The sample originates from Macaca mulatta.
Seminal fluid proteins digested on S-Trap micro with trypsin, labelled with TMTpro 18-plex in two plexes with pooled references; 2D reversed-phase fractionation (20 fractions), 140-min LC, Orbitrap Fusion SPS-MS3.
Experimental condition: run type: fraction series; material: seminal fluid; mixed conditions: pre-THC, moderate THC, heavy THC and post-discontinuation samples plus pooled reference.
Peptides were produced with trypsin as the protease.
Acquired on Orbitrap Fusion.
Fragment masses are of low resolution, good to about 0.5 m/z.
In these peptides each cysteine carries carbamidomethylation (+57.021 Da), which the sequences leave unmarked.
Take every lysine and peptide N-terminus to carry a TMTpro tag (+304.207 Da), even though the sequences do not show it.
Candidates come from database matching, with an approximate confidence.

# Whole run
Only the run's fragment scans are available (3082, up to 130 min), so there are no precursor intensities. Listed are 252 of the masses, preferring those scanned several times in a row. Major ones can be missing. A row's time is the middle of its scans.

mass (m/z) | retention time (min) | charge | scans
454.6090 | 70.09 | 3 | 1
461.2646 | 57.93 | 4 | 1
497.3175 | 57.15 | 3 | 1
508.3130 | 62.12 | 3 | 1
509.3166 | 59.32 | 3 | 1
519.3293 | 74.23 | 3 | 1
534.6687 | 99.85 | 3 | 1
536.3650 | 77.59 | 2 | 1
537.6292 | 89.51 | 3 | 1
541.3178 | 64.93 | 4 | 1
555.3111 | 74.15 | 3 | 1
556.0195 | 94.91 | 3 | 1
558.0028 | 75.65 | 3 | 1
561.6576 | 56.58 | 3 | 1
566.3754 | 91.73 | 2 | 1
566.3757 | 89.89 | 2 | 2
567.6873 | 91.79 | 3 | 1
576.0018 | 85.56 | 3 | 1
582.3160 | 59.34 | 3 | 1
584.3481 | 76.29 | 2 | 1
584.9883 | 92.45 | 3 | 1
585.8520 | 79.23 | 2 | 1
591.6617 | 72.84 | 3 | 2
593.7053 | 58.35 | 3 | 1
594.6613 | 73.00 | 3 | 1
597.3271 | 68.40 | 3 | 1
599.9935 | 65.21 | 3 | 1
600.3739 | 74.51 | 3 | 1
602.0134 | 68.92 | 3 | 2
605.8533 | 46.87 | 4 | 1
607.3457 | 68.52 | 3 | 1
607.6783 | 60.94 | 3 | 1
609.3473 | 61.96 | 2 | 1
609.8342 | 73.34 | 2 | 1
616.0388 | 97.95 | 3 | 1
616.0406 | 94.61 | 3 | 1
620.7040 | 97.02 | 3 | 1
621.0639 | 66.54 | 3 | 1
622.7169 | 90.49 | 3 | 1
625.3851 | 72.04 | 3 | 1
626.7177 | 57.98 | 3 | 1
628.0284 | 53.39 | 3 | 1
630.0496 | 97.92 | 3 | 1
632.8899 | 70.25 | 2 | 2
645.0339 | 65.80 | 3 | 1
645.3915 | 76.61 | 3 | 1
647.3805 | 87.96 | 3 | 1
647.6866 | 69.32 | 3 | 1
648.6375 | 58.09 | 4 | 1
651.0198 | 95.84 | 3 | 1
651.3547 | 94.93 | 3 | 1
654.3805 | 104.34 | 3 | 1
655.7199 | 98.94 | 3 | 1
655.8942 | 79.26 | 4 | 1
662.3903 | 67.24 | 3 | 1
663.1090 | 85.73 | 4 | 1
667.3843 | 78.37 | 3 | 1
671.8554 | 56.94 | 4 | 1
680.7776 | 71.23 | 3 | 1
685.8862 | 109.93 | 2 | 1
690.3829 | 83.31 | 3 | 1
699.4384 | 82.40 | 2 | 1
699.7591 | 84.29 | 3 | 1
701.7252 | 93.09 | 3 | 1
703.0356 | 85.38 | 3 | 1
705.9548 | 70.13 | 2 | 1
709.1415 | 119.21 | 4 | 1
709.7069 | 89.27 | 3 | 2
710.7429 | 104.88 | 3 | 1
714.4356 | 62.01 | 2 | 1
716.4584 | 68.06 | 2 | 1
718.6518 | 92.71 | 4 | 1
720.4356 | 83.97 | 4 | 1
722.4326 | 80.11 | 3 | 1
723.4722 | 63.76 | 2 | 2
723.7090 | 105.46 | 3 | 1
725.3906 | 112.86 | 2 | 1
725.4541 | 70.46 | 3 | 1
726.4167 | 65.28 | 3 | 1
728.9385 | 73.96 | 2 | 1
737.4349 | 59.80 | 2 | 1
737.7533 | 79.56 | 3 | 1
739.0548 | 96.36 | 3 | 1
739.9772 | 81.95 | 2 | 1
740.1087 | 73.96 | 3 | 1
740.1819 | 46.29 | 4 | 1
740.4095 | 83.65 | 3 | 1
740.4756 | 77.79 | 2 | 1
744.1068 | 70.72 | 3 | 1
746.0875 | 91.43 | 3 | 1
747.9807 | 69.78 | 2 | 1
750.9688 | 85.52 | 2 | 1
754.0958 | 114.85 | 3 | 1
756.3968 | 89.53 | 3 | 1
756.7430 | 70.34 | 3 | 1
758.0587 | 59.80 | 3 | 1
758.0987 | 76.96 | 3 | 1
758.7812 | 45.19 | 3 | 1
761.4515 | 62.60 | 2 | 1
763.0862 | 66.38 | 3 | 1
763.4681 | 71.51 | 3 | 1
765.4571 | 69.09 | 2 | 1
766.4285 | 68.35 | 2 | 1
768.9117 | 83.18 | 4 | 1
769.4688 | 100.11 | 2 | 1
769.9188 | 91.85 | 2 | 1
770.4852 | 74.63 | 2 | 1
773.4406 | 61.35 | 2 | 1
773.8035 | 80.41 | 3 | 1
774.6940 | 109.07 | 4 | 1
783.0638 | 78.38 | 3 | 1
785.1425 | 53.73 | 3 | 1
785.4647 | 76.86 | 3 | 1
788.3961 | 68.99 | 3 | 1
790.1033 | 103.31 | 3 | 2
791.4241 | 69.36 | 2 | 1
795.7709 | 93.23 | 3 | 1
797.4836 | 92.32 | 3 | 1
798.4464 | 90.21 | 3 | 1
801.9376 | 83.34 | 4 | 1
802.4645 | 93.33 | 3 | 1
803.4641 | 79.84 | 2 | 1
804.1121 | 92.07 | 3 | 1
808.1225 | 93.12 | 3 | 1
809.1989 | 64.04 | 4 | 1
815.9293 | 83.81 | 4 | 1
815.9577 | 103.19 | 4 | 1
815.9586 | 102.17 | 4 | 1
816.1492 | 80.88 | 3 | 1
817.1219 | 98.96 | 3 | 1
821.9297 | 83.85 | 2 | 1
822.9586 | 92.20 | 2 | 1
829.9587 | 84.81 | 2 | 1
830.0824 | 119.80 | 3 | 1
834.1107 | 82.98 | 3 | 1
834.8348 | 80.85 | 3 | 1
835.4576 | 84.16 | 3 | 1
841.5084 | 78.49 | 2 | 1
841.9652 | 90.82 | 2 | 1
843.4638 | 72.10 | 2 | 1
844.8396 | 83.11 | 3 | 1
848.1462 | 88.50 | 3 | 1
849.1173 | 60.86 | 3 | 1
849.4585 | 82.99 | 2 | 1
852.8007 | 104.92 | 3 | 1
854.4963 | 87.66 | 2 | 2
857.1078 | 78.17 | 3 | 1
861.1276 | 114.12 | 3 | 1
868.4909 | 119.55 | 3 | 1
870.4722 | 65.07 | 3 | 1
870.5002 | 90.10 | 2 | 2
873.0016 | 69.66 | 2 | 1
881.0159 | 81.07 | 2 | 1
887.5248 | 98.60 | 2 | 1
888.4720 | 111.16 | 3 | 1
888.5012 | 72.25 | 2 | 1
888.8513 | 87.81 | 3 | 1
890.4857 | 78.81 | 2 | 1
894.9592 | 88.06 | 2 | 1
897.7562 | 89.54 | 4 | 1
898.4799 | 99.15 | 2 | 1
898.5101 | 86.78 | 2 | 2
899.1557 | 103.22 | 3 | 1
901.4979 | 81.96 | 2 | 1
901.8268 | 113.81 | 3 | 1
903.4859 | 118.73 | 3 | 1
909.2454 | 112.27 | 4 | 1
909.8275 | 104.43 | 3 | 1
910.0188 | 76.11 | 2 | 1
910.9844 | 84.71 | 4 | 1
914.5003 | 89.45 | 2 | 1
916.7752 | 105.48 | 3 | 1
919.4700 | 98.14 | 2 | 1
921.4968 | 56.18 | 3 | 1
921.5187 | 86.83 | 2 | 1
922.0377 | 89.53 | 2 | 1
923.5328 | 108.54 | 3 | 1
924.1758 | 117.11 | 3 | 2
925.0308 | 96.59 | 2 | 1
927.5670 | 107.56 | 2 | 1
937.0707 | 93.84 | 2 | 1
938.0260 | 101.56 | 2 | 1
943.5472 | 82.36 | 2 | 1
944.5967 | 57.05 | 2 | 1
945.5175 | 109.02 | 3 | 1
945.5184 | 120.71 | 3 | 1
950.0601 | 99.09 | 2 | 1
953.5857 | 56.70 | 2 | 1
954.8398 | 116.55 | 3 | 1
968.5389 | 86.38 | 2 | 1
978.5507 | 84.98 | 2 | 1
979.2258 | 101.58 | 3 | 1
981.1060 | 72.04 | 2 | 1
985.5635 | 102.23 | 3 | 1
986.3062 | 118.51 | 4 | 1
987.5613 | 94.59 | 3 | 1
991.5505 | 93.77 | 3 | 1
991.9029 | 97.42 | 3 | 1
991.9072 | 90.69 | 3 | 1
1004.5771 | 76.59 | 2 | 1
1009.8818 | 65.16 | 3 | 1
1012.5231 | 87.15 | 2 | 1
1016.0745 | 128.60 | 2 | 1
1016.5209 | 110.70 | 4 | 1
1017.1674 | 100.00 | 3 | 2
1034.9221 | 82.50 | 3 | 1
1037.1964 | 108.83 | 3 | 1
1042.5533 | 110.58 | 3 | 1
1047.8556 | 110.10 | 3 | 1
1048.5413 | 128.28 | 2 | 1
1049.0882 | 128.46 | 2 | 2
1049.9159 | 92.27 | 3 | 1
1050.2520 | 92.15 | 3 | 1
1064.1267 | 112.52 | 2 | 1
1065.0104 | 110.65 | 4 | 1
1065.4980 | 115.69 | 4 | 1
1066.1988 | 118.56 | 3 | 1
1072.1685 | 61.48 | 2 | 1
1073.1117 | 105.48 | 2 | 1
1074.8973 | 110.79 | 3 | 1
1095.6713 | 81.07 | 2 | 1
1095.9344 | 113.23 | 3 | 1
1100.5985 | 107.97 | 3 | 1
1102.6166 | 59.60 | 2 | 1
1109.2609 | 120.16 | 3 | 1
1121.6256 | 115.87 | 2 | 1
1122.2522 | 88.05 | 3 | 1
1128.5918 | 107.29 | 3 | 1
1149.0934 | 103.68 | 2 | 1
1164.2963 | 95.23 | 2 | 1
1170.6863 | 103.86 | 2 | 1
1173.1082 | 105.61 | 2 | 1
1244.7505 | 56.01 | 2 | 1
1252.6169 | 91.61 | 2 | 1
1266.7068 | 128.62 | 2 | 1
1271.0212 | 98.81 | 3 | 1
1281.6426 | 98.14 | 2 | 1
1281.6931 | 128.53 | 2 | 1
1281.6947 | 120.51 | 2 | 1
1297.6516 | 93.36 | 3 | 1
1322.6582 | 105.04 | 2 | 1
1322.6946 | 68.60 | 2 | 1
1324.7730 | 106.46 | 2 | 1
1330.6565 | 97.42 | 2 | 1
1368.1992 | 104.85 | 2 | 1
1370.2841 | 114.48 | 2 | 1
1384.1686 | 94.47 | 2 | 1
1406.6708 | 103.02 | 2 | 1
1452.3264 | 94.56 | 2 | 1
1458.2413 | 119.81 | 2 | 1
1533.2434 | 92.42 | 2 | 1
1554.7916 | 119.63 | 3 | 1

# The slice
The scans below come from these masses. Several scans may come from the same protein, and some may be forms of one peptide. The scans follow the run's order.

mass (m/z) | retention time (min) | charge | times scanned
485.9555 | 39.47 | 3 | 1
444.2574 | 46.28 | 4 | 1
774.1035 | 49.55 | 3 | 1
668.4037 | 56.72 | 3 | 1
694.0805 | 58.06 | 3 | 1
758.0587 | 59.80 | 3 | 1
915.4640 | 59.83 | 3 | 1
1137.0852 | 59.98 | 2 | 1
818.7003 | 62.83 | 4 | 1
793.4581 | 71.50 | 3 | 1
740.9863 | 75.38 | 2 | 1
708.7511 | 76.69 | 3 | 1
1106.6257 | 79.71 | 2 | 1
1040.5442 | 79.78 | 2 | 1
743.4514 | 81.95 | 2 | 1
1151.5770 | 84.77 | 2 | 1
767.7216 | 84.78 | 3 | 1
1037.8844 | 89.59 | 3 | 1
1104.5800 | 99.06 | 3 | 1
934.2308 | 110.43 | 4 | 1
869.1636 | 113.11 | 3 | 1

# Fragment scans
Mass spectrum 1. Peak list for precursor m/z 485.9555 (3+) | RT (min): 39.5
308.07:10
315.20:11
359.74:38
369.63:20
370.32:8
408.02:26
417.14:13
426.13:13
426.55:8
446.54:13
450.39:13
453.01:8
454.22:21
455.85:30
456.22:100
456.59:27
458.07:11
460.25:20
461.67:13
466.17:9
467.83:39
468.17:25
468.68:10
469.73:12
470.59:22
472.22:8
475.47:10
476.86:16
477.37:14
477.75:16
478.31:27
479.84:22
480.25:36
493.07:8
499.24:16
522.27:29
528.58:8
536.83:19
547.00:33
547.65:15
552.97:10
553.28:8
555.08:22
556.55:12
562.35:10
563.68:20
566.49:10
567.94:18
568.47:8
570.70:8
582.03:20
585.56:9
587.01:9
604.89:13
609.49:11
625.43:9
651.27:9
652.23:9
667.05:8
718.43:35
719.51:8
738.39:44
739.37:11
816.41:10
Proposed peptides:
1. SCVSPVKA | 90%
From: WAP four-disulfide core domain protein 5 (SLPI, A0A5F7ZQ54)
Ions assigned:
522.27 y(2)
718.43 y(4)
359.74 y(4)²⁺
453.01 y(6)²⁺
651.27 b(3)
738.39 b(4)
369.63 b(4)²⁺
467.83 b(6)²⁺
480.25 precursor-H2O³⁺
719.51 y(4) isotope
739.37 b(4) isotope

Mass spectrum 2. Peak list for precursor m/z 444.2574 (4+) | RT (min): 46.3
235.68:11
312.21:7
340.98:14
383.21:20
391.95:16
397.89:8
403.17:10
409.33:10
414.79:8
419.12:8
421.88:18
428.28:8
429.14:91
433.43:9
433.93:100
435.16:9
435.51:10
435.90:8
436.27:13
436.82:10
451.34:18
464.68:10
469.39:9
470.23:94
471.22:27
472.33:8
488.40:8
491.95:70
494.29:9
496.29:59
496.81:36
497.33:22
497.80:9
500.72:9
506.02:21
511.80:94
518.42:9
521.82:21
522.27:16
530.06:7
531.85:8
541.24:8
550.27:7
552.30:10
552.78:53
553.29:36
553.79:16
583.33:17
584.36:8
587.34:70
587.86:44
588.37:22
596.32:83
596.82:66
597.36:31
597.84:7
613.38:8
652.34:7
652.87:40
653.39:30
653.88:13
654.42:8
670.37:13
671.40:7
Proposed peptides:
1. NRPGVYISLSAHR | 99%
From: Serine protease 22 (PRSS22, A0A1D5R5A4)
Ions assigned:
312.21 y(2)
383.21 y(3)
470.23 y(4)
583.33 y(5)
670.37 y(6)
419.12 b(1)
414.79 b(5)²⁺
496.29 b(6)²⁺
552.78 b(7)²⁺
596.32 b(8)²⁺
652.87 b(9)²⁺
652.34 y(6)-H2O
471.22 y(4) isotope
584.36 y(5) isotope
671.40 y(6) isotope

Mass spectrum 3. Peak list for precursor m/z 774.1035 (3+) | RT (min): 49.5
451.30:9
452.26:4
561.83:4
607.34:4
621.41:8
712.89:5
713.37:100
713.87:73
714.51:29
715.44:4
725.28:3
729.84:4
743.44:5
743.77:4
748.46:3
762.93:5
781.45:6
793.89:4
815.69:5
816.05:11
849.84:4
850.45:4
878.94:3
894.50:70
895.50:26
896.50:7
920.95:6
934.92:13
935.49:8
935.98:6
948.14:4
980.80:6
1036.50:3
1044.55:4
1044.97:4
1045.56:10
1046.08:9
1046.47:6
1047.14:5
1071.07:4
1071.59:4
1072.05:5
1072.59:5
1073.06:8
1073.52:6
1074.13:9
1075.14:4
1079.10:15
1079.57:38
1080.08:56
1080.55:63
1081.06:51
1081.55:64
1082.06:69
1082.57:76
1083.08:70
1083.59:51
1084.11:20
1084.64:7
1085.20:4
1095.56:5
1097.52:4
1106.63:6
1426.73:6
Proposed peptides:
1. KRCCPDICGIK picked at isotope +1 | 99%
From: WAP four-disulfide core domain protein 5 (SLPI, A0A5F7ZQ54)
Ions assigned:
451.30 y(1)
621.41 y(3)
781.45 y(4)
894.50 y(5)
1106.63 y(7)
1426.73 y(9)
607.34 b(4)²⁺
713.37 b(6)²⁺
849.84 b(8)²⁺
934.92 b(10)²⁺
452.26 y(1) isotope
895.50 y(5) isotope

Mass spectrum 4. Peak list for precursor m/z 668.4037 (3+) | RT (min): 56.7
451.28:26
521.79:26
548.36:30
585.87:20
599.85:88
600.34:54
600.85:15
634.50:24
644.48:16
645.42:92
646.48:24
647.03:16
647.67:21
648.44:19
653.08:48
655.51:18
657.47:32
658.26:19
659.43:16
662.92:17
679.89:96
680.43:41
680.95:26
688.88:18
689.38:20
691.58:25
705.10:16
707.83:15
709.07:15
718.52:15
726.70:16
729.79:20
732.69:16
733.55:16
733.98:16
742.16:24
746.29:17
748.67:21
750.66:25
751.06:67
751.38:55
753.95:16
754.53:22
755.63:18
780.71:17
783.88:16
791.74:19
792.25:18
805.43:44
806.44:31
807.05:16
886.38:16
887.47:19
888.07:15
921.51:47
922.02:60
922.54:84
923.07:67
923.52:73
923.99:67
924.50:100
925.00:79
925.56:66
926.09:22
Proposed peptides:
1. SFKAGVCPPK | 99%
From: WAP four-disulfide core domain protein 5 (SLPI, A0A5F7ZQ54)
Ions assigned:
451.28 y(1)
548.36 y(2)
645.42 y(3)
805.43 y(4)
599.85 b(6)²⁺
679.89 b(7)²⁺
646.48 y(3) isotope

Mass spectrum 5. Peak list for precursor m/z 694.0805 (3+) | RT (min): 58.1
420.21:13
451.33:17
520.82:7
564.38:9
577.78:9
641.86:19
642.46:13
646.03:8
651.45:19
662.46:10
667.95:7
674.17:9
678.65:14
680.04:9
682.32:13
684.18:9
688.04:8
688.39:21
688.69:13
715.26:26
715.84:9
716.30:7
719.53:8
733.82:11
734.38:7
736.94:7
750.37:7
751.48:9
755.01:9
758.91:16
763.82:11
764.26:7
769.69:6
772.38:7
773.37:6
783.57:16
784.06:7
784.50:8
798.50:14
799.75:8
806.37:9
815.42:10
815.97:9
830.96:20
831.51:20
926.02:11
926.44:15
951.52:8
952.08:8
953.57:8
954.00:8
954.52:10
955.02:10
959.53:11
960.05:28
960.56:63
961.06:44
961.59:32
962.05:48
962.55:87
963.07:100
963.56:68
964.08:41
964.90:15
Proposed peptides:
1. DTSKNQFSLK | 99%
From: Anti-quaternary epitope monoclonal antibody heavy chain (F1D885)
Ions assigned:
451.33 y(1)
564.38 y(2)
651.45 y(3)
798.50 y(4)
736.94 y(7)²⁺
830.96 y(9)²⁺
420.21 b(1)
577.78 b(5)²⁺
641.86 b(6)²⁺
758.91 b(8)²⁺
815.42 b(9)²⁺
688.39 precursor-H2O³⁺

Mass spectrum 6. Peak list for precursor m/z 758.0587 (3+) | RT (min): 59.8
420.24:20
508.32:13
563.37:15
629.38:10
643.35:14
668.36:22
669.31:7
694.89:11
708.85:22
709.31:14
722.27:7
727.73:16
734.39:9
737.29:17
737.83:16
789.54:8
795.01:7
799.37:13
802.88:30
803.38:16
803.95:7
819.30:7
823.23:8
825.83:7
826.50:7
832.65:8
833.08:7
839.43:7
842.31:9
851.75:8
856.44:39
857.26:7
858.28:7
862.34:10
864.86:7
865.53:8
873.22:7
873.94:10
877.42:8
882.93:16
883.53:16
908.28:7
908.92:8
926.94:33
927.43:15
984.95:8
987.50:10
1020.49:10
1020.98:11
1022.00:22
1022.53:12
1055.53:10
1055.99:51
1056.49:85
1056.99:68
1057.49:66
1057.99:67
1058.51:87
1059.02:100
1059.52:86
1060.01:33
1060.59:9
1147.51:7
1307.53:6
Proposed peptides:
1. DLKCCMGMCGK | 99%
From: WAP four-disulfide core domain protein 5 (SLPI, A0A5F7ZQ54)
Ions assigned:
508.32 y(2)
668.36 y(3)
799.37 y(4)
856.44 y(5)
987.50 y(6)
1147.51 y(7)
1307.53 y(8)
926.94 y(10)²⁺
420.24 b(1)
563.37 b(4)²⁺
643.35 b(5)²⁺
708.85 b(6)²⁺
737.29 b(7)²⁺
802.88 b(8)²⁺
882.93 b(9)²⁺
839.43 y(5)-NH3
873.94 b(9)-H2O²⁺
669.31 y(3) isotope
857.26 y(5) isotope

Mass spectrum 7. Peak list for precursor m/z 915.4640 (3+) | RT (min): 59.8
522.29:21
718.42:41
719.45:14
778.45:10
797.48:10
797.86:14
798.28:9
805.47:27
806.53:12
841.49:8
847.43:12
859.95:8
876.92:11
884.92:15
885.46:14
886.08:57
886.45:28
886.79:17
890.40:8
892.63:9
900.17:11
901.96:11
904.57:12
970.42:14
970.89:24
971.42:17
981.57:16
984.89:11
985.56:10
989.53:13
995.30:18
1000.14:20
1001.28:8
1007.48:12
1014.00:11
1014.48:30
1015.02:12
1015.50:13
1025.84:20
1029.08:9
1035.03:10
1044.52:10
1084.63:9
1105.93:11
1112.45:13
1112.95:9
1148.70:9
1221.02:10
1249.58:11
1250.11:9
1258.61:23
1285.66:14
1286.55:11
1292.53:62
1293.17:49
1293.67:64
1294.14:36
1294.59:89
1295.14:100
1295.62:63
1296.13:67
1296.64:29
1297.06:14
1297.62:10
Compared with scan 1, this peptide measures about 1288.53 Da heavier. The peaks in common include scan 1's y(2) and y(4). Shifted by that mass, divided by the ion's charge: scan 1's b(4)²⁺ to 1014.00 (b(12)²⁺ here).
Proposed peptides:
1. CCMGMCGKSCVSPVKA | 90%
From: WAP four-disulfide core domain protein 5 (SLPI, A0A5F7ZQ54)
Ions assigned:
522.29 y(2)
718.42 y(4)
805.47 y(5)
904.57 y(6)
995.30 y(13)²⁺
797.48 b(8)²⁺
970.42 b(11)²⁺
1014.00 b(12)²⁺
886.08 b(15)³⁺
719.45 y(4) isotope
806.53 y(5) isotope

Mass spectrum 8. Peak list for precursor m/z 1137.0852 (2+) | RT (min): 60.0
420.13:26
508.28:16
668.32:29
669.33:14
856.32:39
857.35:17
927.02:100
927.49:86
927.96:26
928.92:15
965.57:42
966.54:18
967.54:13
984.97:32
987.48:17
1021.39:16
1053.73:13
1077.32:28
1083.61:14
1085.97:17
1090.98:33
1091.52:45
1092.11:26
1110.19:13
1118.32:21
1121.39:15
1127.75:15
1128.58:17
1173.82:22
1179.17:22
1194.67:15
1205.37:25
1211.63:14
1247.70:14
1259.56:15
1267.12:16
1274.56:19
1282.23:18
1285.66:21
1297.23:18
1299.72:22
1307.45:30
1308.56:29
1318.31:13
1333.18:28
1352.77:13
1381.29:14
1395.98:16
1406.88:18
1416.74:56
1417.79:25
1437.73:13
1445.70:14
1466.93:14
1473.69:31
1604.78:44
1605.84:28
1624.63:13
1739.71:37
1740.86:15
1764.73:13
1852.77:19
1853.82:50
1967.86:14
Proposed peptides:
1. DLKCCMGMCGK picked at isotope +1 | 99%
From: WAP four-disulfide core domain protein 5 (SLPI, A0A5F7ZQ54)
Ions assigned:
508.28 y(2)
668.32 y(3)
856.32 y(5)
987.48 y(6)
1307.45 y(8)
1739.71 y(9)
1852.77 y(10)
927.02 y(10)²⁺
420.13 b(1)
965.57 b(3)
1285.66 b(5)
1416.74 b(6)
1473.69 b(7)
1604.78 b(8)
1764.73 b(9)
1445.70 a(7)
1127.75 precursor-H2O²⁺
669.33 y(3) isotope
857.35 y(5) isotope
966.54 b(3) isotope
1308.56 y(8) isotope
1417.79 b(6) isotope
1605.84 b(8) isotope
1740.86 y(9) isotope

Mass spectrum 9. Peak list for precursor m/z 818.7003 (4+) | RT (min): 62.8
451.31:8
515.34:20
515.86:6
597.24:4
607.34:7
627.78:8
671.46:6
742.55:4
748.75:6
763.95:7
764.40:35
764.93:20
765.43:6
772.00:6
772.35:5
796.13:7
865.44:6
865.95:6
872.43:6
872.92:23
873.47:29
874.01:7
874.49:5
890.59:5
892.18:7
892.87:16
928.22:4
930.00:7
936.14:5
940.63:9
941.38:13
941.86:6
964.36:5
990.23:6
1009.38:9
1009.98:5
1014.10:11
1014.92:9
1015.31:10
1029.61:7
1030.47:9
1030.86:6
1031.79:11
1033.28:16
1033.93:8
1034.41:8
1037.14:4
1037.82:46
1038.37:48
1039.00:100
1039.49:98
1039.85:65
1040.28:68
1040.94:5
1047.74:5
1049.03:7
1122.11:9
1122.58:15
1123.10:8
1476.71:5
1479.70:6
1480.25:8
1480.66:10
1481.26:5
Proposed peptides:
1. YEKPQCQSDWQCLGKK | 99%
From: WAP four-disulfide core domain protein 5 (SLPI, A0A5F7ZQ54)
Ions assigned:
451.31 y(1)
940.63 y(3)
607.34 y(5)²⁺
671.46 y(6)²⁺
764.40 y(7)²⁺
1009.38 y(11)²⁺
1122.58 y(13)²⁺
892.87 y(14)³⁺
597.24 b(2)
1029.61 b(3)
515.34 b(3)²⁺
772.00 b(7)²⁺
872.92 b(9)²⁺
1030.47 b(11)²⁺
941.38 b(15)³⁺

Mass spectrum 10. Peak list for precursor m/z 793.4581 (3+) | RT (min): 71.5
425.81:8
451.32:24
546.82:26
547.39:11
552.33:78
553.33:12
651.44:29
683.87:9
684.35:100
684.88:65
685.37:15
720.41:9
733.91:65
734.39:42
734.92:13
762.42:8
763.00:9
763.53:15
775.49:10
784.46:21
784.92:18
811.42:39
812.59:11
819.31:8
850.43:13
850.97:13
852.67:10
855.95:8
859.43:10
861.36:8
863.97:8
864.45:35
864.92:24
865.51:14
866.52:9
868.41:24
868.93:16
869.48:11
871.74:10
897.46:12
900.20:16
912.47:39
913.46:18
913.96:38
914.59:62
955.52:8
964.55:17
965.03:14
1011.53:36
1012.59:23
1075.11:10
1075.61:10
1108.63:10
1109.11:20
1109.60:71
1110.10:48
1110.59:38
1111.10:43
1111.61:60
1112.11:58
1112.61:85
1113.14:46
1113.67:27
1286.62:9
Proposed peptides:
1. LKLECDVTCVTK | 99%
From: Serine peptidase inhibitor, Kunitz type 4 (SPINT4, F7E004)
Ions assigned:
451.32 y(1)
552.33 y(2)
651.44 y(3)
811.42 y(4)
912.47 y(5)
1011.53 y(6)
1286.62 y(8)
850.43 b(2)
425.81 b(2)²⁺
546.82 b(4)²⁺
684.35 b(6)²⁺
733.91 b(7)²⁺
784.46 b(8)²⁺
864.45 b(9)²⁺
913.96 b(10)²⁺
964.55 b(11)²⁺
775.49 b(8)-H2O²⁺
955.52 b(11)-H2O²⁺
553.33 y(2) isotope
812.59 y(4) isotope
913.46 y(5) isotope
1012.59 y(6) isotope

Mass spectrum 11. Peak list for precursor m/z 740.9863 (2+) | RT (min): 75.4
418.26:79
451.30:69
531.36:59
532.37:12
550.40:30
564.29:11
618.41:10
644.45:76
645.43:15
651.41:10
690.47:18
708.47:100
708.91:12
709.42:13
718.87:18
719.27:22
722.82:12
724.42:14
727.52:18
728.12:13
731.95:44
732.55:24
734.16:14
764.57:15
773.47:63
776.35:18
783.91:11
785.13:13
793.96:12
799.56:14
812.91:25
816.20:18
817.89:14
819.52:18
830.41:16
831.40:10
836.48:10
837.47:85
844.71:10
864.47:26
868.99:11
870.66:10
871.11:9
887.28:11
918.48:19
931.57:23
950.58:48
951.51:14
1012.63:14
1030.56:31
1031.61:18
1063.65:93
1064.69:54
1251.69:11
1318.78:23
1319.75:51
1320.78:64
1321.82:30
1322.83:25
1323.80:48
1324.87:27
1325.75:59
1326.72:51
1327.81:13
Proposed peptides:
1. ILIEGTVK | 99%
From: Sodium channel regulatory subunit beta-4 (SCN4B, A0A5F8A459)
Ions assigned:
451.30 y(1)
550.40 y(2)
651.41 y(3)
708.47 y(4)
837.47 y(5)
950.58 y(6)
1063.65 y(7)
418.26 b(1)
531.36 b(2)
644.45 b(3)
773.47 b(4)
830.41 b(5)
931.57 b(6)
1030.56 b(7)
690.47 y(4)-H2O
819.52 y(5)-H2O
1012.63 b(7)-H2O
731.95 precursor-H2O²⁺
645.43 b(3) isotope
831.40 b(5) isotope
951.51 y(6) isotope
1031.61 b(7) isotope
1064.69 y(7) isotope

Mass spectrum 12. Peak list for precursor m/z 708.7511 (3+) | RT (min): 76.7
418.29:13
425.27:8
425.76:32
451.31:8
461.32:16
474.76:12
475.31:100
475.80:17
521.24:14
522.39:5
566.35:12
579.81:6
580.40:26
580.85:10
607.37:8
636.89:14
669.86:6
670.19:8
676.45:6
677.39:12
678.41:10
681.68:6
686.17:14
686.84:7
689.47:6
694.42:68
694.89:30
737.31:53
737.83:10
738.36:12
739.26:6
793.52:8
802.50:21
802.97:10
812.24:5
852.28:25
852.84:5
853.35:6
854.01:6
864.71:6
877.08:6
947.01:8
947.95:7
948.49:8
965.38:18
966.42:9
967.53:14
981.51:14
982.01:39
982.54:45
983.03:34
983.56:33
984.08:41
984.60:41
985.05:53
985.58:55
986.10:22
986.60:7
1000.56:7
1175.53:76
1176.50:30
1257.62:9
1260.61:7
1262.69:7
Proposed peptides:
1. LKVPIIDSEVCSR | 99%
From: Serine protease 22 (PRSS22, A0A1D5R5A4)
Ions assigned:
521.24 y(4)
737.31 y(6)
852.28 y(7)
965.38 y(8)
1175.53 y(10)
854.01 y(12)²⁺
418.29 b(1)
425.76 b(2)²⁺
475.31 b(3)²⁺
580.40 b(5)²⁺
636.89 b(6)²⁺
694.42 b(7)²⁺
737.83 b(8)²⁺
802.50 b(9)²⁺
1257.62 y(11)-NH3
793.52 b(9)-H2O²⁺
522.39 y(4) isotope
966.42 y(8) isotope
1176.50 y(10) isotope

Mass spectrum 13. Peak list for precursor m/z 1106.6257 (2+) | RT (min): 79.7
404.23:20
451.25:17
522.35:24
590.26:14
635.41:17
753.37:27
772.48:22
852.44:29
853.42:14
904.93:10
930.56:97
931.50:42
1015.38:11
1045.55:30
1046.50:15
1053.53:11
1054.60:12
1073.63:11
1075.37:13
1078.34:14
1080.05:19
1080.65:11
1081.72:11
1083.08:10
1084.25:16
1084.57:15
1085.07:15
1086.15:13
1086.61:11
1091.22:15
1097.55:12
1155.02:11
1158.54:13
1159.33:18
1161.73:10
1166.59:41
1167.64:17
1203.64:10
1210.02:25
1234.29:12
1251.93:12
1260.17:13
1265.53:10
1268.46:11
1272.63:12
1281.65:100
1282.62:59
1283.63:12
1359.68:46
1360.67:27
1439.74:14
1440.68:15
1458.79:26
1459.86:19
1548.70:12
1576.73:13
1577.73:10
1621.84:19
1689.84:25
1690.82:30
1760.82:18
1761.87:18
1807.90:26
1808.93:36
Proposed peptides:
1. VWYVSNIDGTHIAK picked at isotope +1 | 99%
From: Glucose-6-phosphate isomerase (GPI, A0A1D5Q5F5)
Ions assigned:
451.25 y(1)
522.35 y(2)
635.41 y(3)
772.48 y(4)
930.56 y(6)
1045.55 y(7)
1158.54 y(8)
1272.63 y(9)
1359.68 y(10)
1458.79 y(11)
1621.84 y(12)
1807.90 y(13)
404.23 b(1)
590.26 b(2)
753.37 b(3)
852.44 b(4)
1053.53 b(6)
1166.59 b(7)
1281.65 b(8)
1439.74 b(10)
1576.73 b(11)
1689.84 b(12)
1760.82 b(13)
853.42 b(4) isotope
931.50 y(6) isotope
1046.50 y(7) isotope
1167.64 b(7) isotope
1282.62 b(8) isotope
1360.67 y(10) isotope
1459.86 y(11) isotope
1577.73 b(11) isotope
1690.82 b(12) isotope
1761.87 b(13) isotope
1808.93 y(13) isotope

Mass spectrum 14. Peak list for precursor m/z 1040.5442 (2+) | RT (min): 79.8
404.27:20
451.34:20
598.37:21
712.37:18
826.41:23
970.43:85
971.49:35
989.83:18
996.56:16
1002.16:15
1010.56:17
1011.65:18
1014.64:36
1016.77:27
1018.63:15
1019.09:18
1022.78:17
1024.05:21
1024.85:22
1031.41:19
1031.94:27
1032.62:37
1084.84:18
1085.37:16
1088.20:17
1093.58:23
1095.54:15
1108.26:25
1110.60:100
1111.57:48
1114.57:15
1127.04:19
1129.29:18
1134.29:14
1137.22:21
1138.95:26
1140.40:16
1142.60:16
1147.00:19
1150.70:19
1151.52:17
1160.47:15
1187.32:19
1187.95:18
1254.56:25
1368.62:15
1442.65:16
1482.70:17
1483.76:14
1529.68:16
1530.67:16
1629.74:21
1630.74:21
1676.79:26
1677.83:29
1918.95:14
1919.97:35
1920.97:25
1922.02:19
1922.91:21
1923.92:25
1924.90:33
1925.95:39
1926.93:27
Proposed peptides:
1. VFSGCDGNLNNFK | 98%
From: Serine peptidase inhibitor, Kunitz type 4 (SPINT4, F7E004)
Ions assigned:
451.34 y(1)
598.37 y(2)
712.37 y(3)
826.41 y(4)
1110.60 y(7)
1442.65 y(10)
1529.68 y(11)
1676.79 y(12)
404.27 b(1)
970.43 b(6)
1254.56 b(9)
1368.62 b(10)
1482.70 b(11)
1629.74 b(12)
1093.58 y(7)-NH3
1031.41 precursor-H2O²⁺
971.49 b(6) isotope
1111.57 y(7) isotope
1483.76 b(11) isotope
1530.67 y(11) isotope
1630.74 b(12) isotope
1677.83 y(12) isotope

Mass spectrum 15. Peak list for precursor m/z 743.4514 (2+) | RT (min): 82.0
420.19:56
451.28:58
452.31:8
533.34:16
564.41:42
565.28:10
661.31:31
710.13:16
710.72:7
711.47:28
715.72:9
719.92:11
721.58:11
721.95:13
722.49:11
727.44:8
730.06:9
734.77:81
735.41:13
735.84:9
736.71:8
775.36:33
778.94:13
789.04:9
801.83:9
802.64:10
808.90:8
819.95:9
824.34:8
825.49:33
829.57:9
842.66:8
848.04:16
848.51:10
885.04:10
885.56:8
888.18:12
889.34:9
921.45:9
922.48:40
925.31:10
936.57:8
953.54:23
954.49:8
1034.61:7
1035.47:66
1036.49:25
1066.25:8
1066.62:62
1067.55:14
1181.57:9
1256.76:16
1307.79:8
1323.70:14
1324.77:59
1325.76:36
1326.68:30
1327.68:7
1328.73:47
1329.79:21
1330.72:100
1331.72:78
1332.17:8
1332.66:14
Proposed peptides:
1. DLQNFLK | 50%
2. DIQNFLK | 50%
From: Protein ZIP4 homolog (TEX11, A0A1D5QM59)
Ions assigned (best match):
451.28 y(1)
564.41 y(2)
711.47 y(3)
825.49 y(4)
953.54 y(5)
1066.62 y(6)
420.19 b(1)
533.34 b(2)
661.31 b(3)
775.36 b(4)
922.48 b(5)
1035.47 b(6)
734.77 precursor-H2O²⁺
452.31 y(1) isotope
565.28 y(2) isotope
954.49 y(5) isotope
1036.49 b(6) isotope
1067.55 y(6) isotope

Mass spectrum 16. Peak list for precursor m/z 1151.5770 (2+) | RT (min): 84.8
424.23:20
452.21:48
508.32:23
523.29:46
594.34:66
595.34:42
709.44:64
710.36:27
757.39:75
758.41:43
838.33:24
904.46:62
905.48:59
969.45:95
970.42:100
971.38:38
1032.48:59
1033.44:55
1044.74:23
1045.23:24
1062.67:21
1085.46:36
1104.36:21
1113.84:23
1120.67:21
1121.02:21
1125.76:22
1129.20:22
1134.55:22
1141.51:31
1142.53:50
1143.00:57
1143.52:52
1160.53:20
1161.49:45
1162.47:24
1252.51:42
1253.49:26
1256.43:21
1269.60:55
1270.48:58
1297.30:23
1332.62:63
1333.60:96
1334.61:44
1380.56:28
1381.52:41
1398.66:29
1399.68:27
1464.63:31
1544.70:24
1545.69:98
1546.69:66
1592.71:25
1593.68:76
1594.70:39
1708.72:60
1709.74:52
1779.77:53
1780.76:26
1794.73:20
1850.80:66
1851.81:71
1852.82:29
Proposed peptides:
1. FAAYFQQGDMESN(+0.98)GK | 60%
2. FAAYFQQ(+0.98)GDMESNGK | 10%
3. FAAYFQ(+0.98)QGDMESNGK | 5%
From: Glucose-6-phosphate isomerase (GPI, A0A1D5Q5F5), if the peptide is right
Ions assigned (best match):
508.32 y(2)
710.36 y(4)
970.42 y(6)
1085.46 y(7)
1270.48 y(9)
1398.66 y(10)
1545.69 y(11)
1708.72 y(12)
1779.77 y(13)
1850.80 y(14)
452.21 b(1)
523.29 b(2)
594.34 b(3)
757.39 b(4)
904.46 b(5)
1032.48 b(6)
1160.53 b(7)
1332.62 b(9)
1592.71 b(11)
1794.73 b(13)
1380.56 y(10)-H2O
424.23 a(1)
758.41 b(4) isotope
971.38 y(6) isotope
1399.68 y(10) isotope
1546.69 y(11) isotope
1709.74 y(12) isotope
1780.76 y(13) isotope

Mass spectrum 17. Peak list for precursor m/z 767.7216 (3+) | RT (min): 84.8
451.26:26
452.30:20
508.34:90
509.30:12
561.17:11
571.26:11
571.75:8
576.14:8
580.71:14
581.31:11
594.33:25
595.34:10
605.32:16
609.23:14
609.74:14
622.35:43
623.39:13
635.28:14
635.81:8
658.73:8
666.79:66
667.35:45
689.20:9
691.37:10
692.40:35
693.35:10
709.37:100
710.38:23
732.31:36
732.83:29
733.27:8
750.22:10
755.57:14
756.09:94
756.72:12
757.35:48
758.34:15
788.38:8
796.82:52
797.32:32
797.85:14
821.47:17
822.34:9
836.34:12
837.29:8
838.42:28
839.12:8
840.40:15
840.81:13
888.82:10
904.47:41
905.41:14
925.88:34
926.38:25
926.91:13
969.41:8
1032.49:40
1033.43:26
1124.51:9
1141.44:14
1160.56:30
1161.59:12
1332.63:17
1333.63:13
Proposed peptides:
1. FAAYFQQGDMESNGK | 99%
From: Glucose-6-phosphate isomerase (GPI, A0A1D5Q5F5)
Ions assigned:
451.26 y(1)
508.34 y(2)
622.35 y(3)
709.37 y(4)
838.42 y(5)
969.41 y(6)
1141.44 y(8)
571.26 y(8)²⁺
635.28 y(9)²⁺
594.33 b(3)
757.35 b(4)
904.47 b(5)
1032.49 b(6)
1160.56 b(7)
580.71 b(7)²⁺
609.74 b(8)²⁺
1332.63 b(9)
666.79 b(9)²⁺
732.31 b(10)²⁺
796.82 b(11)²⁺
840.40 b(12)²⁺
926.38 b(14)²⁺
605.32 y(3)-NH3
691.37 y(4)-H2O
692.40 y(4)-NH3
1124.51 y(8)-NH3
509.30 y(2) isotope
595.34 b(3) isotope
623.39 y(3) isotope
693.35 y(4)-NH3 isotope
710.38 y(4) isotope
758.34 b(4) isotope
905.41 b(5) isotope
1033.43 b(6) isotope
1161.59 b(7) isotope
1333.63 b(9) isotope

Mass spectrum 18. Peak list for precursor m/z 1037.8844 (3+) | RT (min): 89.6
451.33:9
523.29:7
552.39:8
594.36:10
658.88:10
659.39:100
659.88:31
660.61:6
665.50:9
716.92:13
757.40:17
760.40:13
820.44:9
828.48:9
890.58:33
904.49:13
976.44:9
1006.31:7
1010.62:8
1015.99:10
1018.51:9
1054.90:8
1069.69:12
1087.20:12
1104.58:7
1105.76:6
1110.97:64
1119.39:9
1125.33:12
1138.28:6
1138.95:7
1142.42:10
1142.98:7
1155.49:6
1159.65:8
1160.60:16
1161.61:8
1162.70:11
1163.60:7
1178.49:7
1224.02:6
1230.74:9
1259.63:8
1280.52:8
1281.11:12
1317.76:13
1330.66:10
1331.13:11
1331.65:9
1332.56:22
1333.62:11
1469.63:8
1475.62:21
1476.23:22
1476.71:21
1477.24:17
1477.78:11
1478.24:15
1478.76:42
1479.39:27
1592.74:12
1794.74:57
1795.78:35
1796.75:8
Against scan 17, the neutral mass is about 810.49 Da heavier. Recurring here: scan 17's b(3), b(4), b(5), b(7), b(9) and y(1). Shifted by that mass, divided by the ion's charge: that scan's y(8)²⁺ to 976.44 (y(12)²⁺ here).
Proposed peptides:
1. FAAYFQQGDMESN(+0.98)GKYITK | 99%
From: Glucose-6-phosphate isomerase (GPI, A0A1D5Q5F5)
Ions assigned:
451.33 y(1)
552.39 y(2)
665.50 y(3)
828.48 y(4)
1317.76 y(6)
659.39 y(6)²⁺
716.92 y(7)²⁺
760.40 y(8)²⁺
890.58 y(10)²⁺
976.44 y(12)²⁺
1104.58 y(14)²⁺
1178.49 y(15)²⁺
1259.63 y(16)²⁺
1330.66 y(18)²⁺
523.29 b(2)
594.36 b(3)
757.40 b(4)
904.49 b(5)
1160.60 b(7)
1332.56 b(9)
1592.74 b(11)
1794.74 b(13)
1142.42 b(15)²⁺
1224.02 b(16)²⁺
1281.11 b(17)²⁺
1161.61 b(7) isotope
1333.62 b(9) isotope
1795.78 b(13) isotope

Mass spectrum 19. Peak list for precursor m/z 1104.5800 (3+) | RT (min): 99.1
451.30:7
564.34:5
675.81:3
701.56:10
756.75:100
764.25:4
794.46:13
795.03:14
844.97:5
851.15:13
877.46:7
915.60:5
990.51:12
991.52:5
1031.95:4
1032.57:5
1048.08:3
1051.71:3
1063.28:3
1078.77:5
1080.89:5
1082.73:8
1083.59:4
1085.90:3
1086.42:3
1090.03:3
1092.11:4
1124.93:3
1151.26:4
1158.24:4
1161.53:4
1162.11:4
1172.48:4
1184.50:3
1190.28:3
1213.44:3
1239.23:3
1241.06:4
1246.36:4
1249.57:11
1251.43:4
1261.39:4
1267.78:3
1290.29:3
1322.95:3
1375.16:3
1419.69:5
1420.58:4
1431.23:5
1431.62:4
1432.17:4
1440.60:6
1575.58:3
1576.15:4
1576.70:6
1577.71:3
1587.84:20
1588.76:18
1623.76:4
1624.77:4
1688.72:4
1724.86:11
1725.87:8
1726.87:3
Proposed peptides:
1. ELGCLLGSDTCLTPAGSSCITLHIK | 99%
From: Lymphocyte antigen 6 complex locus protein G5c (LY6G5C, Q863H0)
Ions assigned:
451.30 y(1)
564.34 y(2)
701.56 y(3)
915.60 y(5)
1419.69 y(10)
1587.84 y(12)
794.46 y(12)²⁺
844.97 y(13)²⁺
1031.95 y(16)²⁺
1161.53 y(19)²⁺
764.25 b(4)
877.46 b(5)
990.51 b(6)
1249.57 b(9)
1623.76 b(12)
1724.86 b(13)
991.52 b(6) isotope
1420.58 y(10) isotope
1588.76 y(12) isotope
1624.77 b(12) isotope
1725.87 b(13) isotope

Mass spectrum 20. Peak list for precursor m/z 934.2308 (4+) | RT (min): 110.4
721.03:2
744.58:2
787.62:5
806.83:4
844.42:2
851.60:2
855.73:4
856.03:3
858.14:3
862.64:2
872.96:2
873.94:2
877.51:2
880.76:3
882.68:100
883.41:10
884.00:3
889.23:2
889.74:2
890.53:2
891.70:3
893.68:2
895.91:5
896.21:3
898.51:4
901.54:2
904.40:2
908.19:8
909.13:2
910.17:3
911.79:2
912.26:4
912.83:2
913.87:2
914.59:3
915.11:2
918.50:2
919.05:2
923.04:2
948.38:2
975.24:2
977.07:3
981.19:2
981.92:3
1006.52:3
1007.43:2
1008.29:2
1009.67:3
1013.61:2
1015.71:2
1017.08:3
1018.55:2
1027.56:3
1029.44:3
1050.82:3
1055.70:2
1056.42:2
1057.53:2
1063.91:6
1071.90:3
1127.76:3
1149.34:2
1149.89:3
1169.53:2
Proposed peptides:
1. GNKPDFHLAMPTDQAEGFYNSFLEQLR | 45%
From: D-aminoacyl-tRNA deacylase (DTD1, A0A1D5R285), if the peptide is right
Ions assigned:
1006.52 y(8)
1169.53 y(9)
1007.43 y(8) isotope

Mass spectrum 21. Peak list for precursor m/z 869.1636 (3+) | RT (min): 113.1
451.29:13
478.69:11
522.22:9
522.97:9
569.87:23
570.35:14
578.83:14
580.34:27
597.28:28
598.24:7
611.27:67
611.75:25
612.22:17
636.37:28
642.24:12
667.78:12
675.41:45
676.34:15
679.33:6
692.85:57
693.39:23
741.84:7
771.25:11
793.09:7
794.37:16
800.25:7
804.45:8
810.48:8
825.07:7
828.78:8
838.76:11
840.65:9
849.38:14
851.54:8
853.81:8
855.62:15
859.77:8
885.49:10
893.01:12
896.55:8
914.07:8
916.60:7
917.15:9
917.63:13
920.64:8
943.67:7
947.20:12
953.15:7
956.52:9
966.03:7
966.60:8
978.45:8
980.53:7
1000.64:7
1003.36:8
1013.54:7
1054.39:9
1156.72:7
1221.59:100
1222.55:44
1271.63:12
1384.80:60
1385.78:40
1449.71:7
Proposed peptides:
1. GLTVPIASIDIPSGWDVEK | 99%
From: NAD(P)H-hydrate epimerase (NAXE, A0A1D5Q3K1)
Ions assigned:
451.29 y(1)
580.34 y(2)
679.33 y(3)
794.37 y(4)
980.53 y(5)
1221.59 y(8)
611.27 y(8)²⁺
667.78 y(9)²⁺
1449.71 y(10)
917.63 y(14)²⁺
966.03 y(15)²⁺
675.41 b(4)
885.49 b(6)
956.52 b(7)
1156.72 b(9)
578.83 b(9)²⁺
1271.63 b(10)
636.37 b(10)²⁺
1384.80 b(11)
692.85 b(11)²⁺
1013.54 b(17)²⁺
569.87 b(9)-H2O²⁺
804.45 b(14)-H2O²⁺
676.34 b(4) isotope
1222.55 y(8) isotope
1385.78 b(11) isotope

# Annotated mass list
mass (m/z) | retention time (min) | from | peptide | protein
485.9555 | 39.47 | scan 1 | SCVSPVKA | SLPI
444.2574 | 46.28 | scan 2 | NRPGVYISLSAHR | PRSS22
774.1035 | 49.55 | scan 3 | KRCCPDICGIK picked at isotope +1 | SLPI
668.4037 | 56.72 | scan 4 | SFKAGVCPPK | SLPI
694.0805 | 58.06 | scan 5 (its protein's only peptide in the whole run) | DTSKNQFSLK | Anti-quaternary epitope monoclonal antibody heavy chain (F1D885) (rests on one peptide)
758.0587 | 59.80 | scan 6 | DLKCCMGMCGK | SLPI
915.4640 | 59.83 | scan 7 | CCMGMCGKSCVSPVKA | SLPI
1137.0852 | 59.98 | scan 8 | DLKCCMGMCGK picked at isotope +1 | SLPI
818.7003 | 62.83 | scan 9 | YEKPQCQSDWQCLGKK | SLPI
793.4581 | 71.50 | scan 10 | LKLECDVTCVTK | SPINT4
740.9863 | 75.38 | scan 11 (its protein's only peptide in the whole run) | ILIEGTVK | SCN4B (rests on one peptide)
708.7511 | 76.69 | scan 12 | LKVPIIDSEVCSR | PRSS22
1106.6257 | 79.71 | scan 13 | VWYVSNIDGTHIAK picked at isotope +1 | GPI
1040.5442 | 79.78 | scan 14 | VFSGCDGNLNNFK | SPINT4
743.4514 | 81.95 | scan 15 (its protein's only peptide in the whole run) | DLQNFLK (I or L uncertain) | TEX11 (rests on one peptide)
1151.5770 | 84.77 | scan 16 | FAAYFQQGDMESN(+0.98)GK (uncertain) | GPI, if the peptide is right
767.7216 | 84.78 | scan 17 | FAAYFQQGDMESNGK | GPI
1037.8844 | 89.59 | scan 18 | FAAYFQQGDMESN(+0.98)GKYITK | GPI
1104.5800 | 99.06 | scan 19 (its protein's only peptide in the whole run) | ELGCLLGSDTCLTPAGSSCITLHIK | LY6G5C (rests on one peptide)
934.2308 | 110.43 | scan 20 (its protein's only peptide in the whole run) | GNKPDFHLAMPTDQAEGFYNSFLEQLR (only a guess) | DTD1, if the peptide is right (rests on one peptide)
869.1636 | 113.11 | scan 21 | GLTVPIASIDIPSGWDVEK | NAXE

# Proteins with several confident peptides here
- Scans 1, 3, 4, 6, 7, 8 and 9: 6 peptides of WAP four-disulfide core domain protein 5 (SLPI, A0A5F7ZQ54). These scans cover residues 29-38, 46-71 and 114-132 of its 132 residues.
- Scans 2 and 12: 2 peptides of Serine protease 22 (PRSS22, A0A1D5R5A4). These scans cover residues 304-316 and 376-388 of its 423 residues.
- Scans 10 and 14: 2 peptides of Serine peptidase inhibitor, Kunitz type 4 (SPINT4, F7E004). These scans cover residues 70-94 of its 101 residues.
- Scans 13, 17 and 18: 3 peptides of Glucose-6-phosphate isomerase (GPI, A0A1D5Q5F5). These scans cover residues 223-236 and 390-408 of its 600 residues. Scan 16 may belong here too.